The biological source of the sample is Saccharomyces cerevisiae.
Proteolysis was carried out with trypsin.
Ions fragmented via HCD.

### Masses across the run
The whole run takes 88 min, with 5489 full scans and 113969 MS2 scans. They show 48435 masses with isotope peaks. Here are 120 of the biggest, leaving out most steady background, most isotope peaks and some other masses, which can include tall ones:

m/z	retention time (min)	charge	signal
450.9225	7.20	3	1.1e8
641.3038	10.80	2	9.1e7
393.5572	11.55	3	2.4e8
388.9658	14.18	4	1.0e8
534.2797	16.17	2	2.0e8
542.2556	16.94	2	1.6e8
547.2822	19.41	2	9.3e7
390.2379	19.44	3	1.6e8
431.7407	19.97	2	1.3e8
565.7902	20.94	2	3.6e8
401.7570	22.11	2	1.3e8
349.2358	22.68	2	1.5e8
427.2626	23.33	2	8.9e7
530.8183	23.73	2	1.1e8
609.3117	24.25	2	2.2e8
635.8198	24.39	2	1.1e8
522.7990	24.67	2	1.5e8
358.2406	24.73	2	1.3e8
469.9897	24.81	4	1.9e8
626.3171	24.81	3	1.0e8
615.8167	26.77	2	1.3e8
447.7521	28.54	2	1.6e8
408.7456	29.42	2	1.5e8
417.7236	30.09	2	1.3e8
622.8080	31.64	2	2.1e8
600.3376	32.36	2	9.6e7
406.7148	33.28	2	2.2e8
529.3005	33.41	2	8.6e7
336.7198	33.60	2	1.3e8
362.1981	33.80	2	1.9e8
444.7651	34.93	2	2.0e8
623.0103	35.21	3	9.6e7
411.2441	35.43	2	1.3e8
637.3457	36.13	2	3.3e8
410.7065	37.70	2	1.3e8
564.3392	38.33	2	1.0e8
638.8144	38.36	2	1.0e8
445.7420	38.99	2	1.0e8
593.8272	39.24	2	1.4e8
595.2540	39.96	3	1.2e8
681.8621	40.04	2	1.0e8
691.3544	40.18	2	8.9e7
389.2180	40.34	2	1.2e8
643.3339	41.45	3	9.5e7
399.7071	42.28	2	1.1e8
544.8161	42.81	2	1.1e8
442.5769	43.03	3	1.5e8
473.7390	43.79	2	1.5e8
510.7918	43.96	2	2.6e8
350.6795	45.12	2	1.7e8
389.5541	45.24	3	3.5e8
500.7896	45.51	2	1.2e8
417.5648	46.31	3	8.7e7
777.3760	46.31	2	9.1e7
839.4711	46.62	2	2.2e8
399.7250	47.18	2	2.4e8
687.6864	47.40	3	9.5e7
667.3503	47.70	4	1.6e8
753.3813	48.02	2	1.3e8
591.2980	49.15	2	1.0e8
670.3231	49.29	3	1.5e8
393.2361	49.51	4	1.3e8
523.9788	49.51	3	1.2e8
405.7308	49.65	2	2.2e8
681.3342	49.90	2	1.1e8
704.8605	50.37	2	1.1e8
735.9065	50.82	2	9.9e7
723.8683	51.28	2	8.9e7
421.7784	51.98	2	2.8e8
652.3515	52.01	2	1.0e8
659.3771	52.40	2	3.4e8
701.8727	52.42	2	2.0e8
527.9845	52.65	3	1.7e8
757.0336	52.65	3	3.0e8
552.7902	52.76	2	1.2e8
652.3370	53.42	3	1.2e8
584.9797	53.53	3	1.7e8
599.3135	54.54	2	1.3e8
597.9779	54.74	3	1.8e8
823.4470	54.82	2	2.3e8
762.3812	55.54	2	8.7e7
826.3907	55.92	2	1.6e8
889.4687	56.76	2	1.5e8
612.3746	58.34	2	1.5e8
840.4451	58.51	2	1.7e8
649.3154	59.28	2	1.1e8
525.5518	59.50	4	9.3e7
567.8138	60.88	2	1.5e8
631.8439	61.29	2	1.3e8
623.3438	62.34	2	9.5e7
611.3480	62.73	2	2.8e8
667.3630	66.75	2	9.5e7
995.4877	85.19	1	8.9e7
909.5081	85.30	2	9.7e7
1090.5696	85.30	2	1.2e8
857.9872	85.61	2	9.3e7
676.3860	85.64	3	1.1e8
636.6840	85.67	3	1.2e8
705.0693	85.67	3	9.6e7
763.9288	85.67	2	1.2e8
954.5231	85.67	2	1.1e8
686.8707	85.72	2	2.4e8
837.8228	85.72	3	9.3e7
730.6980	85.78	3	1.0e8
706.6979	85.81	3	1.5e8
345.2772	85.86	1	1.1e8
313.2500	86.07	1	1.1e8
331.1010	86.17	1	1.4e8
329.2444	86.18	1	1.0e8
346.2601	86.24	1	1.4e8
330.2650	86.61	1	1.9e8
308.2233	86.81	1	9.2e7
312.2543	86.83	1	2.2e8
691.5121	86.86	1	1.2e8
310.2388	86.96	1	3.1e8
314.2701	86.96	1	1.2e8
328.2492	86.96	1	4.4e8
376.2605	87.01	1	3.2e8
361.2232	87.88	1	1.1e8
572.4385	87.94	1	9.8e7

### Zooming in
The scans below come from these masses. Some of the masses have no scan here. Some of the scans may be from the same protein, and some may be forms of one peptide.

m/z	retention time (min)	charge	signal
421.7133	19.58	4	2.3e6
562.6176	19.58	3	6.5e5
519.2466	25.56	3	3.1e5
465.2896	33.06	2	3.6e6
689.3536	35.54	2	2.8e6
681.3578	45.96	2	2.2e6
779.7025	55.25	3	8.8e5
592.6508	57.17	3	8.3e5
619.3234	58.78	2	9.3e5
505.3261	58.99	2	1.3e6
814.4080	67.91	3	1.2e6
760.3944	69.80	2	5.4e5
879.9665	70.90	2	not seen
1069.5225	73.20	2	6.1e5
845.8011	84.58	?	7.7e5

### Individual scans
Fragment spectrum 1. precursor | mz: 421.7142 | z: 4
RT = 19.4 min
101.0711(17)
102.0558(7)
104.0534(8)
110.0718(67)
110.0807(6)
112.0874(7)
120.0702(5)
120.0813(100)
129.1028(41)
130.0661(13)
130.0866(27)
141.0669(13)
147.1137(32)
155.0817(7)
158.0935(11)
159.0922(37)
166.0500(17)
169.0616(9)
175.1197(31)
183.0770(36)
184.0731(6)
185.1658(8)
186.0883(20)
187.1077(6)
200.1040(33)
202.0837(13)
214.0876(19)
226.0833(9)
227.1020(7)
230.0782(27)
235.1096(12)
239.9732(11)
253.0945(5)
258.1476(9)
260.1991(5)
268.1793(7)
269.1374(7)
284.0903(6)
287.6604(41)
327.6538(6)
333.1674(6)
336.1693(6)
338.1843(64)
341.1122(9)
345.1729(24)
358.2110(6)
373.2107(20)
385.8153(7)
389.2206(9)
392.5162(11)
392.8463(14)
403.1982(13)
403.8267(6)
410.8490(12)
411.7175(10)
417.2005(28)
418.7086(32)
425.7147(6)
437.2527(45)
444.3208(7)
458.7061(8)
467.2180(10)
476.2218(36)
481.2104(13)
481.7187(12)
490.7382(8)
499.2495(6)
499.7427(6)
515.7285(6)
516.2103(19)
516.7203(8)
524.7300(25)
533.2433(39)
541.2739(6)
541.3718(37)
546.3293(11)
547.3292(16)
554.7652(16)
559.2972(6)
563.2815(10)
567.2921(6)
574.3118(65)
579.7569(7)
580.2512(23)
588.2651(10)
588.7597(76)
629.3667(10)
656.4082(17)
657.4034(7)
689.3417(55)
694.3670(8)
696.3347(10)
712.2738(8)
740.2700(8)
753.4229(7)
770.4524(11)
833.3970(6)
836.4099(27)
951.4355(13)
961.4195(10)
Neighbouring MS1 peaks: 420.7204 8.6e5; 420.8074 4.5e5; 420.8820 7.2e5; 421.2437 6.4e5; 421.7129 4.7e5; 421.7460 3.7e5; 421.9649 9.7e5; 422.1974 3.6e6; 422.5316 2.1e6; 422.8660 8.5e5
Fragment matches: 147.1137 y1 +K, 373.2107 y3 +PE, 187.1077 y3++, 559.2972 y4 +W, 467.2180 y11+++, 425.7147 b7++, 499.2495 b8++ +F, 333.1674 b8+++, 563.2815 b9++ +Q, 129.1028 y1-H2O, 130.0866 y1-NH3, 258.1476 y2-H2O, 268.1793 b2-NH3, 567.2921 b5-NH3, 696.3347 b6-NH3, 833.3970 b7-NH3, 417.2005 b7-NH3++, 490.7382 b8-NH3++, 554.7652 b9-NH3++, 101.0711 immonium Q, 102.0558 immonium E, 110.0718 immonium H, 112.0874 immonium R-NH3, 120.0813 immonium F, 159.0922 immonium W
Top hit: KRPSDEHFQWPEK (prob. 0.99)
Apparently also in the isolation window: AQNDFDHVYR [z=3] - 175.1197 y1, 200.1040 b2, 338.1843 y2, 437.2527 y3, 574.3118 y4, 689.3417 y5, 836.4099 y6, 951.4355 y7

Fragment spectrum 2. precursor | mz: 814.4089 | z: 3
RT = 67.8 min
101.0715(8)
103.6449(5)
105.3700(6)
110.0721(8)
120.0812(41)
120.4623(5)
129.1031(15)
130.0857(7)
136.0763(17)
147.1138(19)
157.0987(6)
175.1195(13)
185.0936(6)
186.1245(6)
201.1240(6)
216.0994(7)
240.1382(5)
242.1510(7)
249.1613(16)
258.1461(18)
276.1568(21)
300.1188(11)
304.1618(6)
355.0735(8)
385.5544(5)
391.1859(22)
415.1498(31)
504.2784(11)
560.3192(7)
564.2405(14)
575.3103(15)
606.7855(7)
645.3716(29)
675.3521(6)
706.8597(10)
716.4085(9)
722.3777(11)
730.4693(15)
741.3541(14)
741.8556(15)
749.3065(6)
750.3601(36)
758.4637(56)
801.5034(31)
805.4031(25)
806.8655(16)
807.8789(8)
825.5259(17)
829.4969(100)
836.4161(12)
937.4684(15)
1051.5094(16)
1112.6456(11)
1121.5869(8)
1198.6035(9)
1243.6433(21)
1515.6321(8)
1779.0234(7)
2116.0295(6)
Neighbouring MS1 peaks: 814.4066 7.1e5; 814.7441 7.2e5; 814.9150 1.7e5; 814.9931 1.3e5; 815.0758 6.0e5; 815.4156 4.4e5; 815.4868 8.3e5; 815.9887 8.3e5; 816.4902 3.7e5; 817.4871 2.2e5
Fragment matches: 147.1138 y1 +K, 276.1568 y2 +E, 391.1859 y3 +D, 504.2784 y4 +I, 575.3103 y5 +A, 722.3777 y6 +F, 836.4161 y7 +N, 937.4684 y8 +T, 1051.5094 y9 +N, 806.8655 y14++, 645.3716 b5, 758.4637 b6 +L, 829.4969 b7 +A, 1243.6433 b11, 129.1031 y1-H2O, 130.0857 y1-NH3, 258.1461 y2-H2O, 730.4693 a6, 801.5034 a7, 157.0987 internal PS-CO, 185.0936 internal PS, 216.0994 internal NT, 300.1188 internal PSD, 415.1498 internal PSDD, 120.0812 immonium F
Top hit: FRDILLAPSDDFNTNFAIDEK (prob. 0.99)

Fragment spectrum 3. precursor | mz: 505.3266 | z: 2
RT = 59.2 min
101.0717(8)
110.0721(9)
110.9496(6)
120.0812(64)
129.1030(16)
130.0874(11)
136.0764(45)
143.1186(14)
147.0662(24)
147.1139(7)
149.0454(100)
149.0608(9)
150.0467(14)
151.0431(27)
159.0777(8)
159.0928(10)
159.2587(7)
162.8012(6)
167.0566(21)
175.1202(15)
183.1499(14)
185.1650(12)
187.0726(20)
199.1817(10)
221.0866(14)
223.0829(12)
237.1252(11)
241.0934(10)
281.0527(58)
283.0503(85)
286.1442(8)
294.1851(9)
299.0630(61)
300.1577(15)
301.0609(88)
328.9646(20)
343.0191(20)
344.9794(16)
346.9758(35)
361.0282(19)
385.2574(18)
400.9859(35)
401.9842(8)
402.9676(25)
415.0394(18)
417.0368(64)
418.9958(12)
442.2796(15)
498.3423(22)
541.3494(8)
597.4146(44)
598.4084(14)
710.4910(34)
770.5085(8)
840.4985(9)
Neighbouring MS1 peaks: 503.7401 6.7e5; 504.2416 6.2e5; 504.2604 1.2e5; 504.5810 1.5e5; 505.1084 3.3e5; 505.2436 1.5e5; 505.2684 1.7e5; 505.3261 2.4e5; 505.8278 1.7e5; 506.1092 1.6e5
Fragment matches: 175.1202 y1 +R, 385.2574 y3 +PI, 498.3423 y4 +I, 597.4146 y5 +V, 710.4910 y6 +L, 187.0726 b2 +GE, 300.1577 b3 +I, 159.0777 a2
Top hit: GEILVIPIR (prob. 0.90)

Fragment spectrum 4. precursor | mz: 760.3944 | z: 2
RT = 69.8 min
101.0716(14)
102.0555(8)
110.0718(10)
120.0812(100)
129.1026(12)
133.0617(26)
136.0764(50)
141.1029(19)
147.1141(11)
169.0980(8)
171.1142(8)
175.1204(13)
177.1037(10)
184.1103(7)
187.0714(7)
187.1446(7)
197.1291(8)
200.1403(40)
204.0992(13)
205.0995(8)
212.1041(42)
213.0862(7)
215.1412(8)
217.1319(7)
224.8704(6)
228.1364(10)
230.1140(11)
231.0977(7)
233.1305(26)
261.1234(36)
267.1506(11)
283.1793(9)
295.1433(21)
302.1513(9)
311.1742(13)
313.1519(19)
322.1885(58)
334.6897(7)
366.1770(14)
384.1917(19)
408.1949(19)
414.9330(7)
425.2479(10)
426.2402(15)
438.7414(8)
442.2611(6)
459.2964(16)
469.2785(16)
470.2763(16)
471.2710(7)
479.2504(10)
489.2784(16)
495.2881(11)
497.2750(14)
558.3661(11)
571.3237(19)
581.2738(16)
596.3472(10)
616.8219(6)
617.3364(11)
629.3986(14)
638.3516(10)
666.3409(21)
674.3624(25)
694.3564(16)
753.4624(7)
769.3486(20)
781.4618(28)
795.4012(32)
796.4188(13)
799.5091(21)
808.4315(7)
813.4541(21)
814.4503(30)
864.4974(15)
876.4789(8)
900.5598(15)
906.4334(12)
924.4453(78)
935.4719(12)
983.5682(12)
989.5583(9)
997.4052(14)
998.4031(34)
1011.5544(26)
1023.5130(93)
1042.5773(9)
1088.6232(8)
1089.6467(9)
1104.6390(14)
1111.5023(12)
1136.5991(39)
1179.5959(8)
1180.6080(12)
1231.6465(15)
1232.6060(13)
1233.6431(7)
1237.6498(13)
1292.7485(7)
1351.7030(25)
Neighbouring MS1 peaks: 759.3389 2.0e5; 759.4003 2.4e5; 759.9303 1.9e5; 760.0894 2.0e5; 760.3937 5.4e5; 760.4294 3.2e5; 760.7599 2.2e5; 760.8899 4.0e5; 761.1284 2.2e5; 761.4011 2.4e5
Fragment matches: 175.1204 y1 +R, 322.1885 y2 +F, 581.2738 y5 +SGD, 694.3564 y6 +L, 795.4012 y7 +T, 924.4453 y8 +E, 1023.5130 y9 +V, 1136.5991 y10 +L, 1237.6498 y11 +T, 1351.7030 y12 +N, 169.0980 b2 +AP, 384.1917 b4 +NT, 497.2750 b5 +L, 596.3472 b6 +V, 906.4334 y8-H2O, 366.1770 b4-H2O, 808.4315 b8-H2O, 1180.6080 b12-H2O, 141.1029 a2, 469.2785 a5, 295.1433 internal PNT-H2O, 313.1519 internal PNT, 426.2402 internal PNTL, 102.0555 immonium E, 120.0812 immonium F
Top hit: APNTLVETLSGDFR (prob. 0.99)

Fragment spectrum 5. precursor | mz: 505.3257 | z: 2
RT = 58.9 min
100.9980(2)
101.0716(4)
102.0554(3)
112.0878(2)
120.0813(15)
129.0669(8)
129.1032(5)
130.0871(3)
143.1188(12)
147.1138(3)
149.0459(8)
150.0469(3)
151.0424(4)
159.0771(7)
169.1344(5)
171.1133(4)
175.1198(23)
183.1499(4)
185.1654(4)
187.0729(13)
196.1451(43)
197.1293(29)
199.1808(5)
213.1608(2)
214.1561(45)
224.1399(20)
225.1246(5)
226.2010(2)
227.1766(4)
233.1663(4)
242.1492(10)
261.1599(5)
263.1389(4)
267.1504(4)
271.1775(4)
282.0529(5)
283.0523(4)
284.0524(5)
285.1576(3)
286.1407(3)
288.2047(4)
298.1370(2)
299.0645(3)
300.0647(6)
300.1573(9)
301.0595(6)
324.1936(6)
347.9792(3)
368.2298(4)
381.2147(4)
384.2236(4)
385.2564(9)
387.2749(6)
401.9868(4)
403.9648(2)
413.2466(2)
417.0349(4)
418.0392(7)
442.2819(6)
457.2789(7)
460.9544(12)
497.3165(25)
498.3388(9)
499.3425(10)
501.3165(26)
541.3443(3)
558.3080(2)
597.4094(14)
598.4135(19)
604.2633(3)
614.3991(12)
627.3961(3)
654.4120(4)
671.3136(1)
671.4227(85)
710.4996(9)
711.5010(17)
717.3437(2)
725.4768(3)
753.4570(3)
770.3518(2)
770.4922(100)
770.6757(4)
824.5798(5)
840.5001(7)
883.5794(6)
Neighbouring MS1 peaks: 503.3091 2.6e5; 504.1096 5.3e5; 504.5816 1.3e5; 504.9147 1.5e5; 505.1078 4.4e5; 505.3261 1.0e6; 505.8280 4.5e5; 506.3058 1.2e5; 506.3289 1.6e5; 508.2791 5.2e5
The same precursor as scan 3 and at about the same time. Recurring here: scan 3's b2, b3, y1, y3, y4, y5 and y6.
Fragment matches: 175.1198 y1 +R, 288.2047 y2 +I, 385.2564 y3 +P, 498.3388 y4 +I, 597.4094 y5 +V, 710.4996 y6 +L, 187.0729 b2 +GE, 300.1573 b3 +I, 413.2466 b4 +L, 271.1775 y2-NH3, 368.2298 y3-NH3, 159.0771 a2, 102.0554 immonium E, 112.0878 immonium R-NH3
Top hit: GEILVIPIR (prob. 0.90)

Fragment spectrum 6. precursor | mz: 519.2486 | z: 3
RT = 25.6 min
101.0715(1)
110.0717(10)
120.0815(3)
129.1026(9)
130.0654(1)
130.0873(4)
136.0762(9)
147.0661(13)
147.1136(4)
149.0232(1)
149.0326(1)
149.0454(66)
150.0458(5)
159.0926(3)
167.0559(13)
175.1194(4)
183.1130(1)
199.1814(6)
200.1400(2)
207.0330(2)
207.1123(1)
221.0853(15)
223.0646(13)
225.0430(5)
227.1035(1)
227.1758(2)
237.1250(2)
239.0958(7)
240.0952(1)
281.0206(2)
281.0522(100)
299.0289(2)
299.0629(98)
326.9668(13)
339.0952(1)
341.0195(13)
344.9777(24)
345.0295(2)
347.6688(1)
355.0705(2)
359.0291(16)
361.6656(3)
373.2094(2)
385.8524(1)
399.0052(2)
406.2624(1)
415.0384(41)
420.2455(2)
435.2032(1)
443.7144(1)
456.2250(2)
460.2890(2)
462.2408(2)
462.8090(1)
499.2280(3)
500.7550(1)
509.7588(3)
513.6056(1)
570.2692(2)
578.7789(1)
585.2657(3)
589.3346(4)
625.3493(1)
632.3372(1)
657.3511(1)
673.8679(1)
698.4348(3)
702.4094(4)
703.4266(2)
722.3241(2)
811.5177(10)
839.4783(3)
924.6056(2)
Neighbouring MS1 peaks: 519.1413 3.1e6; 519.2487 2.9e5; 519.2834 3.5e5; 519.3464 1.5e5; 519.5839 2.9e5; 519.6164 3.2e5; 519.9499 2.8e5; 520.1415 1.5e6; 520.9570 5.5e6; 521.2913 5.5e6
Relative to scan 1, this peptide measures about 128.10 Da lighter. Recurring here: that scan's y1 and y3. Moved by the same mass, divided by the ion's charge: that scan's b7++ to 361.6656 (b6++ here), b8++ to 435.2032 (b7++ here), b9++ to 499.2280 (b8++ here).
Fragment matches: 147.1136 y1 +K, 373.2094 y3 +PE, 456.2250 b4, 585.2657 b5 +E, 722.3241 b6 +H, 361.6656 b6++, 435.2032 b7++ +F, 499.2280 b8++ +Q, 129.1026 y1-H2O, 130.0873 y1-NH3, 101.0715 immonium Q, 110.0717 immonium H, 120.0815 immonium F, 159.0926 immonium W
Top hit: RPSDEHFQWPEK (prob. 0.90)

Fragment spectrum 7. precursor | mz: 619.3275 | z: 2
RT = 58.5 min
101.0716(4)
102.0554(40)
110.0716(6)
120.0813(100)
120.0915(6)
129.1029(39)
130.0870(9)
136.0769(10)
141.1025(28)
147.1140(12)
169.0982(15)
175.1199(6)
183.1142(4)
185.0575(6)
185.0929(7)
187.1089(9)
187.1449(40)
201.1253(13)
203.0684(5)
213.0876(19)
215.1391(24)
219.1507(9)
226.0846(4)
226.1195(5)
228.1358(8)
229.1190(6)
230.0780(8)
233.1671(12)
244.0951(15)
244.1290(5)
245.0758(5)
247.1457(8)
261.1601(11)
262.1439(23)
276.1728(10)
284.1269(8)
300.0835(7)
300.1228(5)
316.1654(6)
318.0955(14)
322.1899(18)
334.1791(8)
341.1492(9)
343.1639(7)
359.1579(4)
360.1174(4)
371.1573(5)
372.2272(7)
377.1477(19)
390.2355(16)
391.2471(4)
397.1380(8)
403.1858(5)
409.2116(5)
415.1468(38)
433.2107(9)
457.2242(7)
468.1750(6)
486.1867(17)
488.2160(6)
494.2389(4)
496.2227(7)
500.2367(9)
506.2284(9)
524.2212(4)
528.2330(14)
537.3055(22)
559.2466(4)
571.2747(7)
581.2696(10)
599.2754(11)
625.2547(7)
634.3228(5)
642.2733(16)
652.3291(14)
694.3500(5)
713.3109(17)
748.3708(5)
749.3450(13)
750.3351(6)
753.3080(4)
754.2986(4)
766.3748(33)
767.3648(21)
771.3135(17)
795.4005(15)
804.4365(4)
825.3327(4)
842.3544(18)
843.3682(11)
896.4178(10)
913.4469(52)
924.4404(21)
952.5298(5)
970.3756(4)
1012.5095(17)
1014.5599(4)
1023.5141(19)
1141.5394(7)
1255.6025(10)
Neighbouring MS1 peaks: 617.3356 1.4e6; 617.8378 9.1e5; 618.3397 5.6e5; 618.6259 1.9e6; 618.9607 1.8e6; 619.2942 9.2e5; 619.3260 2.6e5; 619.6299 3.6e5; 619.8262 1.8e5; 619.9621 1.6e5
Against scan 4, this peptide measures about 282.13 Da lighter. Shared peaks include that scan's y1, y2, y5, y6, y7, y8 and y9. Moved by the same mass: that scan's b5 to 215.1391 (b2 here).
Fragment matches: 175.1199 y1 +R, 322.1899 y2 +F, 494.2389 y4 +GD, 581.2696 y5 +S, 694.3500 y6 +L, 795.4005 y7 +T, 924.4404 y8 +E, 1023.5141 y9 +V, 215.1391 b2 +TL, 187.1449 a2, 102.0554 immonium E, 120.0813 immonium F
Top hit: TLVETLSGDFR (prob. 0.98)

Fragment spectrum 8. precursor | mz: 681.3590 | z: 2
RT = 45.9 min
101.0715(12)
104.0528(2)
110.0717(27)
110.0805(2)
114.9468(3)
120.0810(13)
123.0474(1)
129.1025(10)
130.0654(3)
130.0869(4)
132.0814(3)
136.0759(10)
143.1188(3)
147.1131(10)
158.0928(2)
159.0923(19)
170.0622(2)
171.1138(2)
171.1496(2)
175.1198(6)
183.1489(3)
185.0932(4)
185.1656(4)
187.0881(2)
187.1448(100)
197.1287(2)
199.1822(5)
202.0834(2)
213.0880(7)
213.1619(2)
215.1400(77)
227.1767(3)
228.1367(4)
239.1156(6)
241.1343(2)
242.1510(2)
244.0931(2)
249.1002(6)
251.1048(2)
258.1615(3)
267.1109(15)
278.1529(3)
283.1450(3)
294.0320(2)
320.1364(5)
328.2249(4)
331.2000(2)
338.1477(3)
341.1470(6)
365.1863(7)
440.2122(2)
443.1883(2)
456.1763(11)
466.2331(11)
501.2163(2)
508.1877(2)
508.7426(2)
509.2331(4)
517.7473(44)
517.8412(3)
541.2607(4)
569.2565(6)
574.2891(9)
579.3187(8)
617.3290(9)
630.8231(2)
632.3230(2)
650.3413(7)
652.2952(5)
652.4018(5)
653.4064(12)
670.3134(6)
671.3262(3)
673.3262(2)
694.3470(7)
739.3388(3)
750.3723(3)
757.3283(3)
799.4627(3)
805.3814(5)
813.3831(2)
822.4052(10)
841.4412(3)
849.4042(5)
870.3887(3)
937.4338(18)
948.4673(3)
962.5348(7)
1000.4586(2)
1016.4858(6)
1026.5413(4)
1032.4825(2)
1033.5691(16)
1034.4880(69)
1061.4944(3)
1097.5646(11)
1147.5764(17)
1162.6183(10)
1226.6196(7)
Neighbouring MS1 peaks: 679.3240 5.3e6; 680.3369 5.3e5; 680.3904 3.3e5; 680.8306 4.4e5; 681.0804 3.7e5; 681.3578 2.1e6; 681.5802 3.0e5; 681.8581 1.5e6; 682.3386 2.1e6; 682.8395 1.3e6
Fragment matches: 147.1131 y1 +K, 278.1529 y2 +M, 365.1863 y3 +S, 466.2331 y4 +T, 579.3187 y5 +L, 694.3470 y6 +D, 822.4052 y7 +Q, 937.4338 y8 +D, 1034.4880 y9 +P, 517.7473 y9++, 1147.5764 y10 +L, 574.2891 y10++, 215.1400 b2 +TI, 328.2249 b3 +L, 129.1025 y1-H2O, 130.0869 y1-NH3, 805.3814 y7-NH3, 508.7426 y9-H2O++, 509.2331 y9-NH3++, 197.1287 b2-H2O, 187.1448 a2, 185.0932 internal PD-CO, 199.1822 internal IL-CO, 213.0880 internal PD, 227.1767 internal IL, 244.0931 internal DQ, 341.1470 internal PDQ, 456.1763 internal PDQD, 569.2565 internal PDQDL, 101.0715 immonium Q, 104.0528 immonium M
Top hit: TILPDQDLTSMK (prob. 0.99)

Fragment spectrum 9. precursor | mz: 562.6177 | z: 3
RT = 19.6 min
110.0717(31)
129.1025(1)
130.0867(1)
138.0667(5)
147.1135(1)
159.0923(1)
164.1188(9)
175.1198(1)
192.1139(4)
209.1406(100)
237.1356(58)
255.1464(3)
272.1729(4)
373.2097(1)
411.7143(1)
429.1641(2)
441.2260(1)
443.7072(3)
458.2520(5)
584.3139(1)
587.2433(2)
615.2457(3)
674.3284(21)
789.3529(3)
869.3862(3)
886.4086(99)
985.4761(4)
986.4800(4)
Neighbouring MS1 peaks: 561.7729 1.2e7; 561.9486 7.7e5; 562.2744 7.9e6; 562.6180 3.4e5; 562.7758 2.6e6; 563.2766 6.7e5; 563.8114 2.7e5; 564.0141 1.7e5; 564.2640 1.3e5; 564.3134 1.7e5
Fragment matches: 147.1135 y1 +K, 373.2097 y3 +PE, 584.3139 b5, 129.1025 y1-H2O, 130.0867 y1-NH3, 110.0717 immonium H, 159.0923 immonium W
Top hit: KRPSDEHFQWPEK as its M+2 isotope (prob. 0.70) / something else (prob. 0.30)

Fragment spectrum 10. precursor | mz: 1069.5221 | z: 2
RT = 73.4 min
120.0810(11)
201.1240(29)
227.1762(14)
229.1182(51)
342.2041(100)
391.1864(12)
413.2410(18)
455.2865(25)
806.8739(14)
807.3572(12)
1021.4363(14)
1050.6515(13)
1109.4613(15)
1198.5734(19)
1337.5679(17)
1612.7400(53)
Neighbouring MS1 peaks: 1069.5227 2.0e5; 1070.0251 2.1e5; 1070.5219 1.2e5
Compared with scan 2, this peptide measures about 303.18 Da lighter. The peaks in common include that scan's y3 and y14++. Moved by the same mass: that scan's b5 to 342.2041 (b3 here), b6 to 455.2865 (b4 here).
Fragment matches: 391.1864 y3 +DEK, 1198.5734 y10, 1612.7400 y14, 806.8739 y14++, 229.1182 b2 +DI, 342.2041 b3 +L, 455.2865 b4 +L, 201.1240 a2, 227.1762 internal IL, 120.0810 immonium F
Top hit: DILLAPSDDFNTNFAIDEK (prob. 0.90)

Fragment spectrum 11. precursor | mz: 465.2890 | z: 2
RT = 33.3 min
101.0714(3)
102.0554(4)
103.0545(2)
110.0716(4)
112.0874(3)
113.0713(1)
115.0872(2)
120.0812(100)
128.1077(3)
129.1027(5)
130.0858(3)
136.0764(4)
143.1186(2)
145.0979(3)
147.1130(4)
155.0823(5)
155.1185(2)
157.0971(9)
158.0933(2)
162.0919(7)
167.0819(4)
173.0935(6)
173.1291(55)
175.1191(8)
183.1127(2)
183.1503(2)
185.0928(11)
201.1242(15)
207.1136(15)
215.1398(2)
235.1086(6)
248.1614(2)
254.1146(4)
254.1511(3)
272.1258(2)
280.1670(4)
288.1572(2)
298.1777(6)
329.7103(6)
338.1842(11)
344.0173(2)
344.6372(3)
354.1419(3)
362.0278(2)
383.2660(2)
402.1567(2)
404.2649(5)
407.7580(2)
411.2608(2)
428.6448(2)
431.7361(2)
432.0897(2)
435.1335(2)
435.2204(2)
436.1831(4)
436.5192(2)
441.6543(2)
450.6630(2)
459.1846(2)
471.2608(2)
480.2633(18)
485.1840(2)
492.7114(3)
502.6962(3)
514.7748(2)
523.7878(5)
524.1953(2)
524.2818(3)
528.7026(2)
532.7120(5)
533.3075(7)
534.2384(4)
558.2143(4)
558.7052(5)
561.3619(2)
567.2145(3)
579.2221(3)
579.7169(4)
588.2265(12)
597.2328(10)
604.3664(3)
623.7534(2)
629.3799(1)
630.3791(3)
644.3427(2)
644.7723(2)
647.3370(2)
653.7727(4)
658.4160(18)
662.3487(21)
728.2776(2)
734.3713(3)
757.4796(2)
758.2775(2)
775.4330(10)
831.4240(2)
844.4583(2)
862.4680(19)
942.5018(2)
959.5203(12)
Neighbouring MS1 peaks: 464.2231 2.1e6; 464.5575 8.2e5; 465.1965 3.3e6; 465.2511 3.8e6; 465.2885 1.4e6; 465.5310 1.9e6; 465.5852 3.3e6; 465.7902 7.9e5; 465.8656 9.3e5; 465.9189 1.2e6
Fragment matches: 147.1130 y1 +K, 248.1614 y2 +T, 561.3619 y5 +SLI, 658.4160 y6 +P, 329.7103 y6++, 757.4796 y7 +V, 173.0935 b2 +AT, 129.1027 y1-H2O, 130.0858 y1-NH3, 155.0823 b2-H2O, 254.1511 b3-H2O, 145.0979 a2
Top hit: ATVPSLITK (prob. 0.90)
Apparently also in the isolation window: FSLSPSIEETRK [z=3] - 235.1086 b2, 404.2649 y3, 533.3075 y4, 662.3487 y5, 775.4330 y6, 862.4680 y7, 959.5203 y8

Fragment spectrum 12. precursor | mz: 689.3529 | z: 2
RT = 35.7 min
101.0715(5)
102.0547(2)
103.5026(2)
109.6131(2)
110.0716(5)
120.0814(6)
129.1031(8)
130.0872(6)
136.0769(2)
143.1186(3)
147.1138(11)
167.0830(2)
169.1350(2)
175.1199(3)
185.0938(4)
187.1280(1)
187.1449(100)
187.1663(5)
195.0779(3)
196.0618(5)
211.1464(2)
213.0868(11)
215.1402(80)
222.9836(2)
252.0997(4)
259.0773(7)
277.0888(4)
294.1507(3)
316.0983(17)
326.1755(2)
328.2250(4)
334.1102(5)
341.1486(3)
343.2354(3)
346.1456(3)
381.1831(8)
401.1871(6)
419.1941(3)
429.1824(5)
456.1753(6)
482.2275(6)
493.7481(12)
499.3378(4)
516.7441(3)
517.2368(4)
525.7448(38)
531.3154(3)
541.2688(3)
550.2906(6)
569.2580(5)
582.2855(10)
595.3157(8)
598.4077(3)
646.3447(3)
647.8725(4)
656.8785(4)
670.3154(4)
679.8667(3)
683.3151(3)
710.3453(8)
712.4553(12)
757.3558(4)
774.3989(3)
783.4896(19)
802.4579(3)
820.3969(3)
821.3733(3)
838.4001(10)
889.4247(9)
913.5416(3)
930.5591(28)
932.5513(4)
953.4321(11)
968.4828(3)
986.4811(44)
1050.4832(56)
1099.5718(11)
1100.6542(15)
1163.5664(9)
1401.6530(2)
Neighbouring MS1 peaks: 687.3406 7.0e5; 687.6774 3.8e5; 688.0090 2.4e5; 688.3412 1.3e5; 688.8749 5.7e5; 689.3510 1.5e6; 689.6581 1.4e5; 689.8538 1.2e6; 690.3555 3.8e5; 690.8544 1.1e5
Relative to scan 8, the neutral mass is about 15.99 Da heavier. Shared peaks include scan 8's b2, b3 and y1. Shifted by that mass: that scan's y3 to 381.1831, y4 to 482.2275, y5 to 595.3157, y6 to 710.3453, y7 to 838.4001.
Fragment matches: 147.1138 y1 +K, 294.1507 y2 +M[Oxidation], 381.1831 y3 +S, 482.2275 y4 +T, 595.3157 y5 +L, 710.3453 y6 +D, 838.4001 y7 +Q, 953.4321 y8 +D, 1050.4832 y9 +P, 525.7448 y9++, 1163.5664 y10 +L, 582.2855 y10++, 215.1402 b2 +TI, 328.2250 b3 +L, 129.1031 y1-H2O, 130.0872 y1-NH3, 531.3154 y5-CH4SO, 646.3447 y6-CH4SO, 774.3989 y7-CH4SO, 820.3969 y7-H2O, 821.3733 y7-NH3, 986.4811 y9-CH4SO, 493.7481 y9-CH4SO++, 516.7441 y9-H2O++, 517.2368 y9-NH3++, 1099.5718 y10-CH4SO, 550.2906 y10-CH4SO++, 187.1449 a2, 185.0938 internal PD-CO, 211.1464 internal LP, 213.0868 internal PD, 326.1755 internal LPD, 341.1486 internal PDQ, 456.1753 internal PDQD, 569.2580 internal PDQDL, 101.0715 immonium Q
Top hit: TILPDQDLTSM[Oxidation]K (prob. 0.99)

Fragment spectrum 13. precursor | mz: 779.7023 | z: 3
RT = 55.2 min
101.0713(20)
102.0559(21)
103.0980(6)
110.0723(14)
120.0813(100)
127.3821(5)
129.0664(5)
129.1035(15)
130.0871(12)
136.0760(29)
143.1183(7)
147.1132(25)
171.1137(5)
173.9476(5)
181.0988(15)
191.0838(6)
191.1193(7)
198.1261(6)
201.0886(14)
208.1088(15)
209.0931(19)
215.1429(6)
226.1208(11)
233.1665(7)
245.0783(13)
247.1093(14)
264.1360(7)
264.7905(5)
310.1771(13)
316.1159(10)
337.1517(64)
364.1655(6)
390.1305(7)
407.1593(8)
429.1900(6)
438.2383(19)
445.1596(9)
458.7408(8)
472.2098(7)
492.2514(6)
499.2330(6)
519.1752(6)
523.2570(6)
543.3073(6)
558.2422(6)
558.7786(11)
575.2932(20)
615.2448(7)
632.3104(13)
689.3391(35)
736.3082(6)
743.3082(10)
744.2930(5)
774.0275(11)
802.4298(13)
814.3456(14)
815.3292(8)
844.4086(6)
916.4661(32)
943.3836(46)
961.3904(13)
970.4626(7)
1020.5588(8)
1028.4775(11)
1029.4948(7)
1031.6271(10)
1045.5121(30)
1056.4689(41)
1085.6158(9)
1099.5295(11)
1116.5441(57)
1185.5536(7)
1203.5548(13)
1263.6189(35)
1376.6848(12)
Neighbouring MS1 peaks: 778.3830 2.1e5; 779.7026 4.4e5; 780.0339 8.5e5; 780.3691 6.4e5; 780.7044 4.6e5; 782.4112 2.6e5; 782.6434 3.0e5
Fragment matches: 147.1132 y1 +K, 310.1771 y2 +Y, 438.2383 y4 +GA, 575.2932 y5 +H, 689.3391 y6 +N, 802.4298 y7 +I, 916.4661 y8 +N, 458.7408 y8++, 1045.5121 y9 +E, 523.2570 y9++, 1116.5441 y10 +A, 558.7786 y10++, 1263.6189 y11 +F, 632.3104 y11++, 1376.6848 y12 +L, 226.1208 b2 +QP, 961.3904 b8, 129.1035 y1-H2O, 130.0871 y1-NH3, 1028.4775 y9-NH3, 1099.5295 y10-NH3, 844.4086 y15-H2O++, 208.1088 b2-H2O, 209.0931 b2-NH3, 337.1517 b3-NH3, 499.2330 b4-H2O, 615.2448 b5-NH3, 743.3082 b6-H2O, 744.2930 b6-NH3, 814.3456 b7-H2O, 815.3292 b7-NH3, 943.3836 b8-H2O, 1203.5548 b10-H2O, 101.0713 a1, 198.1261 a2, 774.0275 precursor-NH3+++, 129.0664 internal GA, 201.0886 internal EA, 245.0783 internal DE, 316.1159 internal DEA, 407.1593 internal QYD, 429.1900 internal HGAY, 445.1596 internal DEAE, 102.0559 immonium E, 110.0723 immonium H, 120.0813 immonium F, 136.0760 immonium Y
Top hit: QPQYDEAELFAENINHGAYK (prob. 0.99)

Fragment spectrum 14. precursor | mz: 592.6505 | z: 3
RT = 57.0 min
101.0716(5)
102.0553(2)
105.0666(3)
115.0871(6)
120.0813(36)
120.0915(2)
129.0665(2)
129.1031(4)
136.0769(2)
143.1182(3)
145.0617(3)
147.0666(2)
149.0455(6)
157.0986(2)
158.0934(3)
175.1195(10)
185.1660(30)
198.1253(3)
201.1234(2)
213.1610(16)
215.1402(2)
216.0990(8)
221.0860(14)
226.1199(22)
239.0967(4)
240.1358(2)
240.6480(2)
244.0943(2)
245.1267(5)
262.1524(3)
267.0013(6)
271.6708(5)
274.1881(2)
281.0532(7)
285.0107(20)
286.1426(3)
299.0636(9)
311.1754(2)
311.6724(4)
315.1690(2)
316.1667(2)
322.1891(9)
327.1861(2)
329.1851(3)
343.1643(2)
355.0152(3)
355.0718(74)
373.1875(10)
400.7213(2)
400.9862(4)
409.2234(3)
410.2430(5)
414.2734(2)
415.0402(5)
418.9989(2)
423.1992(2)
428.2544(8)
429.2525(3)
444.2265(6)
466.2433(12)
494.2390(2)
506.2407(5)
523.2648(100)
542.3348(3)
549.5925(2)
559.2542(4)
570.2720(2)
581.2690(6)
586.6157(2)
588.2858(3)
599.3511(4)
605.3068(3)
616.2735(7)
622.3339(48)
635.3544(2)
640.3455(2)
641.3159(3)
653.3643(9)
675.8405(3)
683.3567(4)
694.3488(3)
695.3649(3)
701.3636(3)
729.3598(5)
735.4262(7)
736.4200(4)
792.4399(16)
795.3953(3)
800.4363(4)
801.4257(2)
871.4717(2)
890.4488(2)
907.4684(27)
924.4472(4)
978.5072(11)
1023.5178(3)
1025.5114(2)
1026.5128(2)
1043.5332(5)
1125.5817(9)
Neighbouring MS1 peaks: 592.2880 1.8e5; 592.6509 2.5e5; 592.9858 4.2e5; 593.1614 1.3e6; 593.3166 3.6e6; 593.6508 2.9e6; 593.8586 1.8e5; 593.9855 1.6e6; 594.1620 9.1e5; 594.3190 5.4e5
Relative to scan 4, the neutral mass is about 256.16 Da heavier. Shared peaks include scan 4's y1, y2, y5, y6, y7, y8 and y9. Moved by the same mass: scan 4's b4 to 640.3455 (b6 here).
Fragment matches: 175.1195 y1 +R, 322.1891 y2 +F, 494.2390 y4 +GD, 581.2690 y5 +S, 694.3488 y6 +L, 795.3953 y7 +T, 924.4472 y8 +E, 1023.5178 y9 +V, 640.3455 b6, 801.4257 b15++, 158.0934 y1-NH3, 240.1358 b2-NH3, 311.1754 b3-NH3, 622.3339 b6-H2O, 311.6724 b6-H2O++, 735.4262 b7-H2O, 101.0716 a1, 102.0553 immonium E, 120.0813 immonium F
Top hit: QKAPNTLVETLSGDFR (prob. 0.99)

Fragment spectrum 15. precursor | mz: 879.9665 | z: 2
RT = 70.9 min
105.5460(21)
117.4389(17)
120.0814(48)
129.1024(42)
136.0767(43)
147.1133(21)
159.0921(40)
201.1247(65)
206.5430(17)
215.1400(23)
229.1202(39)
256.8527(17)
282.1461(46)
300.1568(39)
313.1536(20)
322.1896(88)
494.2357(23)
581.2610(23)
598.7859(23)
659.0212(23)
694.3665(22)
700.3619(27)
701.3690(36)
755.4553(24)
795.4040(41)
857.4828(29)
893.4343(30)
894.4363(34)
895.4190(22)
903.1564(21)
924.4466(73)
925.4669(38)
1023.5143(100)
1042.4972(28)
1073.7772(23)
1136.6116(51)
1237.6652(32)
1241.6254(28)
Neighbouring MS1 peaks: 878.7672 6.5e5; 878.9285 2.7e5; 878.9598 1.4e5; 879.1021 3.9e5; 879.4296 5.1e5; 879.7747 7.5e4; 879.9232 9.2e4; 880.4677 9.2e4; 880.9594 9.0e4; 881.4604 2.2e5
Relative to scan 14, the neutral mass is about 17.01 Da lighter. Recurring here: that scan's y2, y4, y5, y7, y8 and y9.
Fragment matches: 322.1896 y2 +FR, 494.2357 y4 +GD, 581.2610 y5 +S, 694.3665 y6 +L, 795.4040 y7 +T, 924.4466 y8 +E, 1023.5143 y9 +V, 1136.6116 y10 +L, 1237.6652 y11 +T, 313.1536 internal PNT, 120.0814 immonium F
Top hit: [Gln->pyro-Glu]-QKAPNTLVETLSGDFR (prob. 0.90)

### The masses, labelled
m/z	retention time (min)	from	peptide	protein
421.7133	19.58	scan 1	KRPSDEHFQWPEK	FMP25
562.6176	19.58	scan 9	KRPSDEHFQWPEK as its M+2 isotope (uncertain)	FMP25, if the peptide is right
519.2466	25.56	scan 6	RPSDEHFQWPEK	FMP25
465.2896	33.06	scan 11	ATVPSLITK	LIP5
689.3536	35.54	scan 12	TILPDQDLTSM[Oxidation]K	FMP25
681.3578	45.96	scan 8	TILPDQDLTSMK	FMP25
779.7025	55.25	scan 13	QPQYDEAELFAENINHGAYK	FMP25
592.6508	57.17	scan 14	QKAPNTLVETLSGDFR	LIP5
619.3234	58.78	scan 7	TLVETLSGDFR	LIP5
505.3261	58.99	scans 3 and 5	GEILVIPIR	FMP25
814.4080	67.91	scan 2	FRDILLAPSDDFNTNFAIDEK	FMP25
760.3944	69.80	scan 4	APNTLVETLSGDFR	LIP5
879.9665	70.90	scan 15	[Gln->pyro-Glu]-QKAPNTLVETLSGDFR	LIP5
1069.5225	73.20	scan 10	DILLAPSDDFNTNFAIDEK	FMP25
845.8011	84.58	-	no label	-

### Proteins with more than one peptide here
- Scans 1, 2, 3, 5, 6, 8, 10, 12 and 13: 7 peptides of Protein FMP25, mitochondrial (FMP25, Q08023). These scans cover residues 28-47, 50-62, 187-207, 221-232 and 245-253 of its 583 residues. Scan 9 may belong here too.
- Scans 4, 7, 11, 14 and 15: 4 peptides of Lipoyl synthase, mitochondrial (LIP5, P32875). These scans cover residues 246-261 and 311-319 of its 414 residues.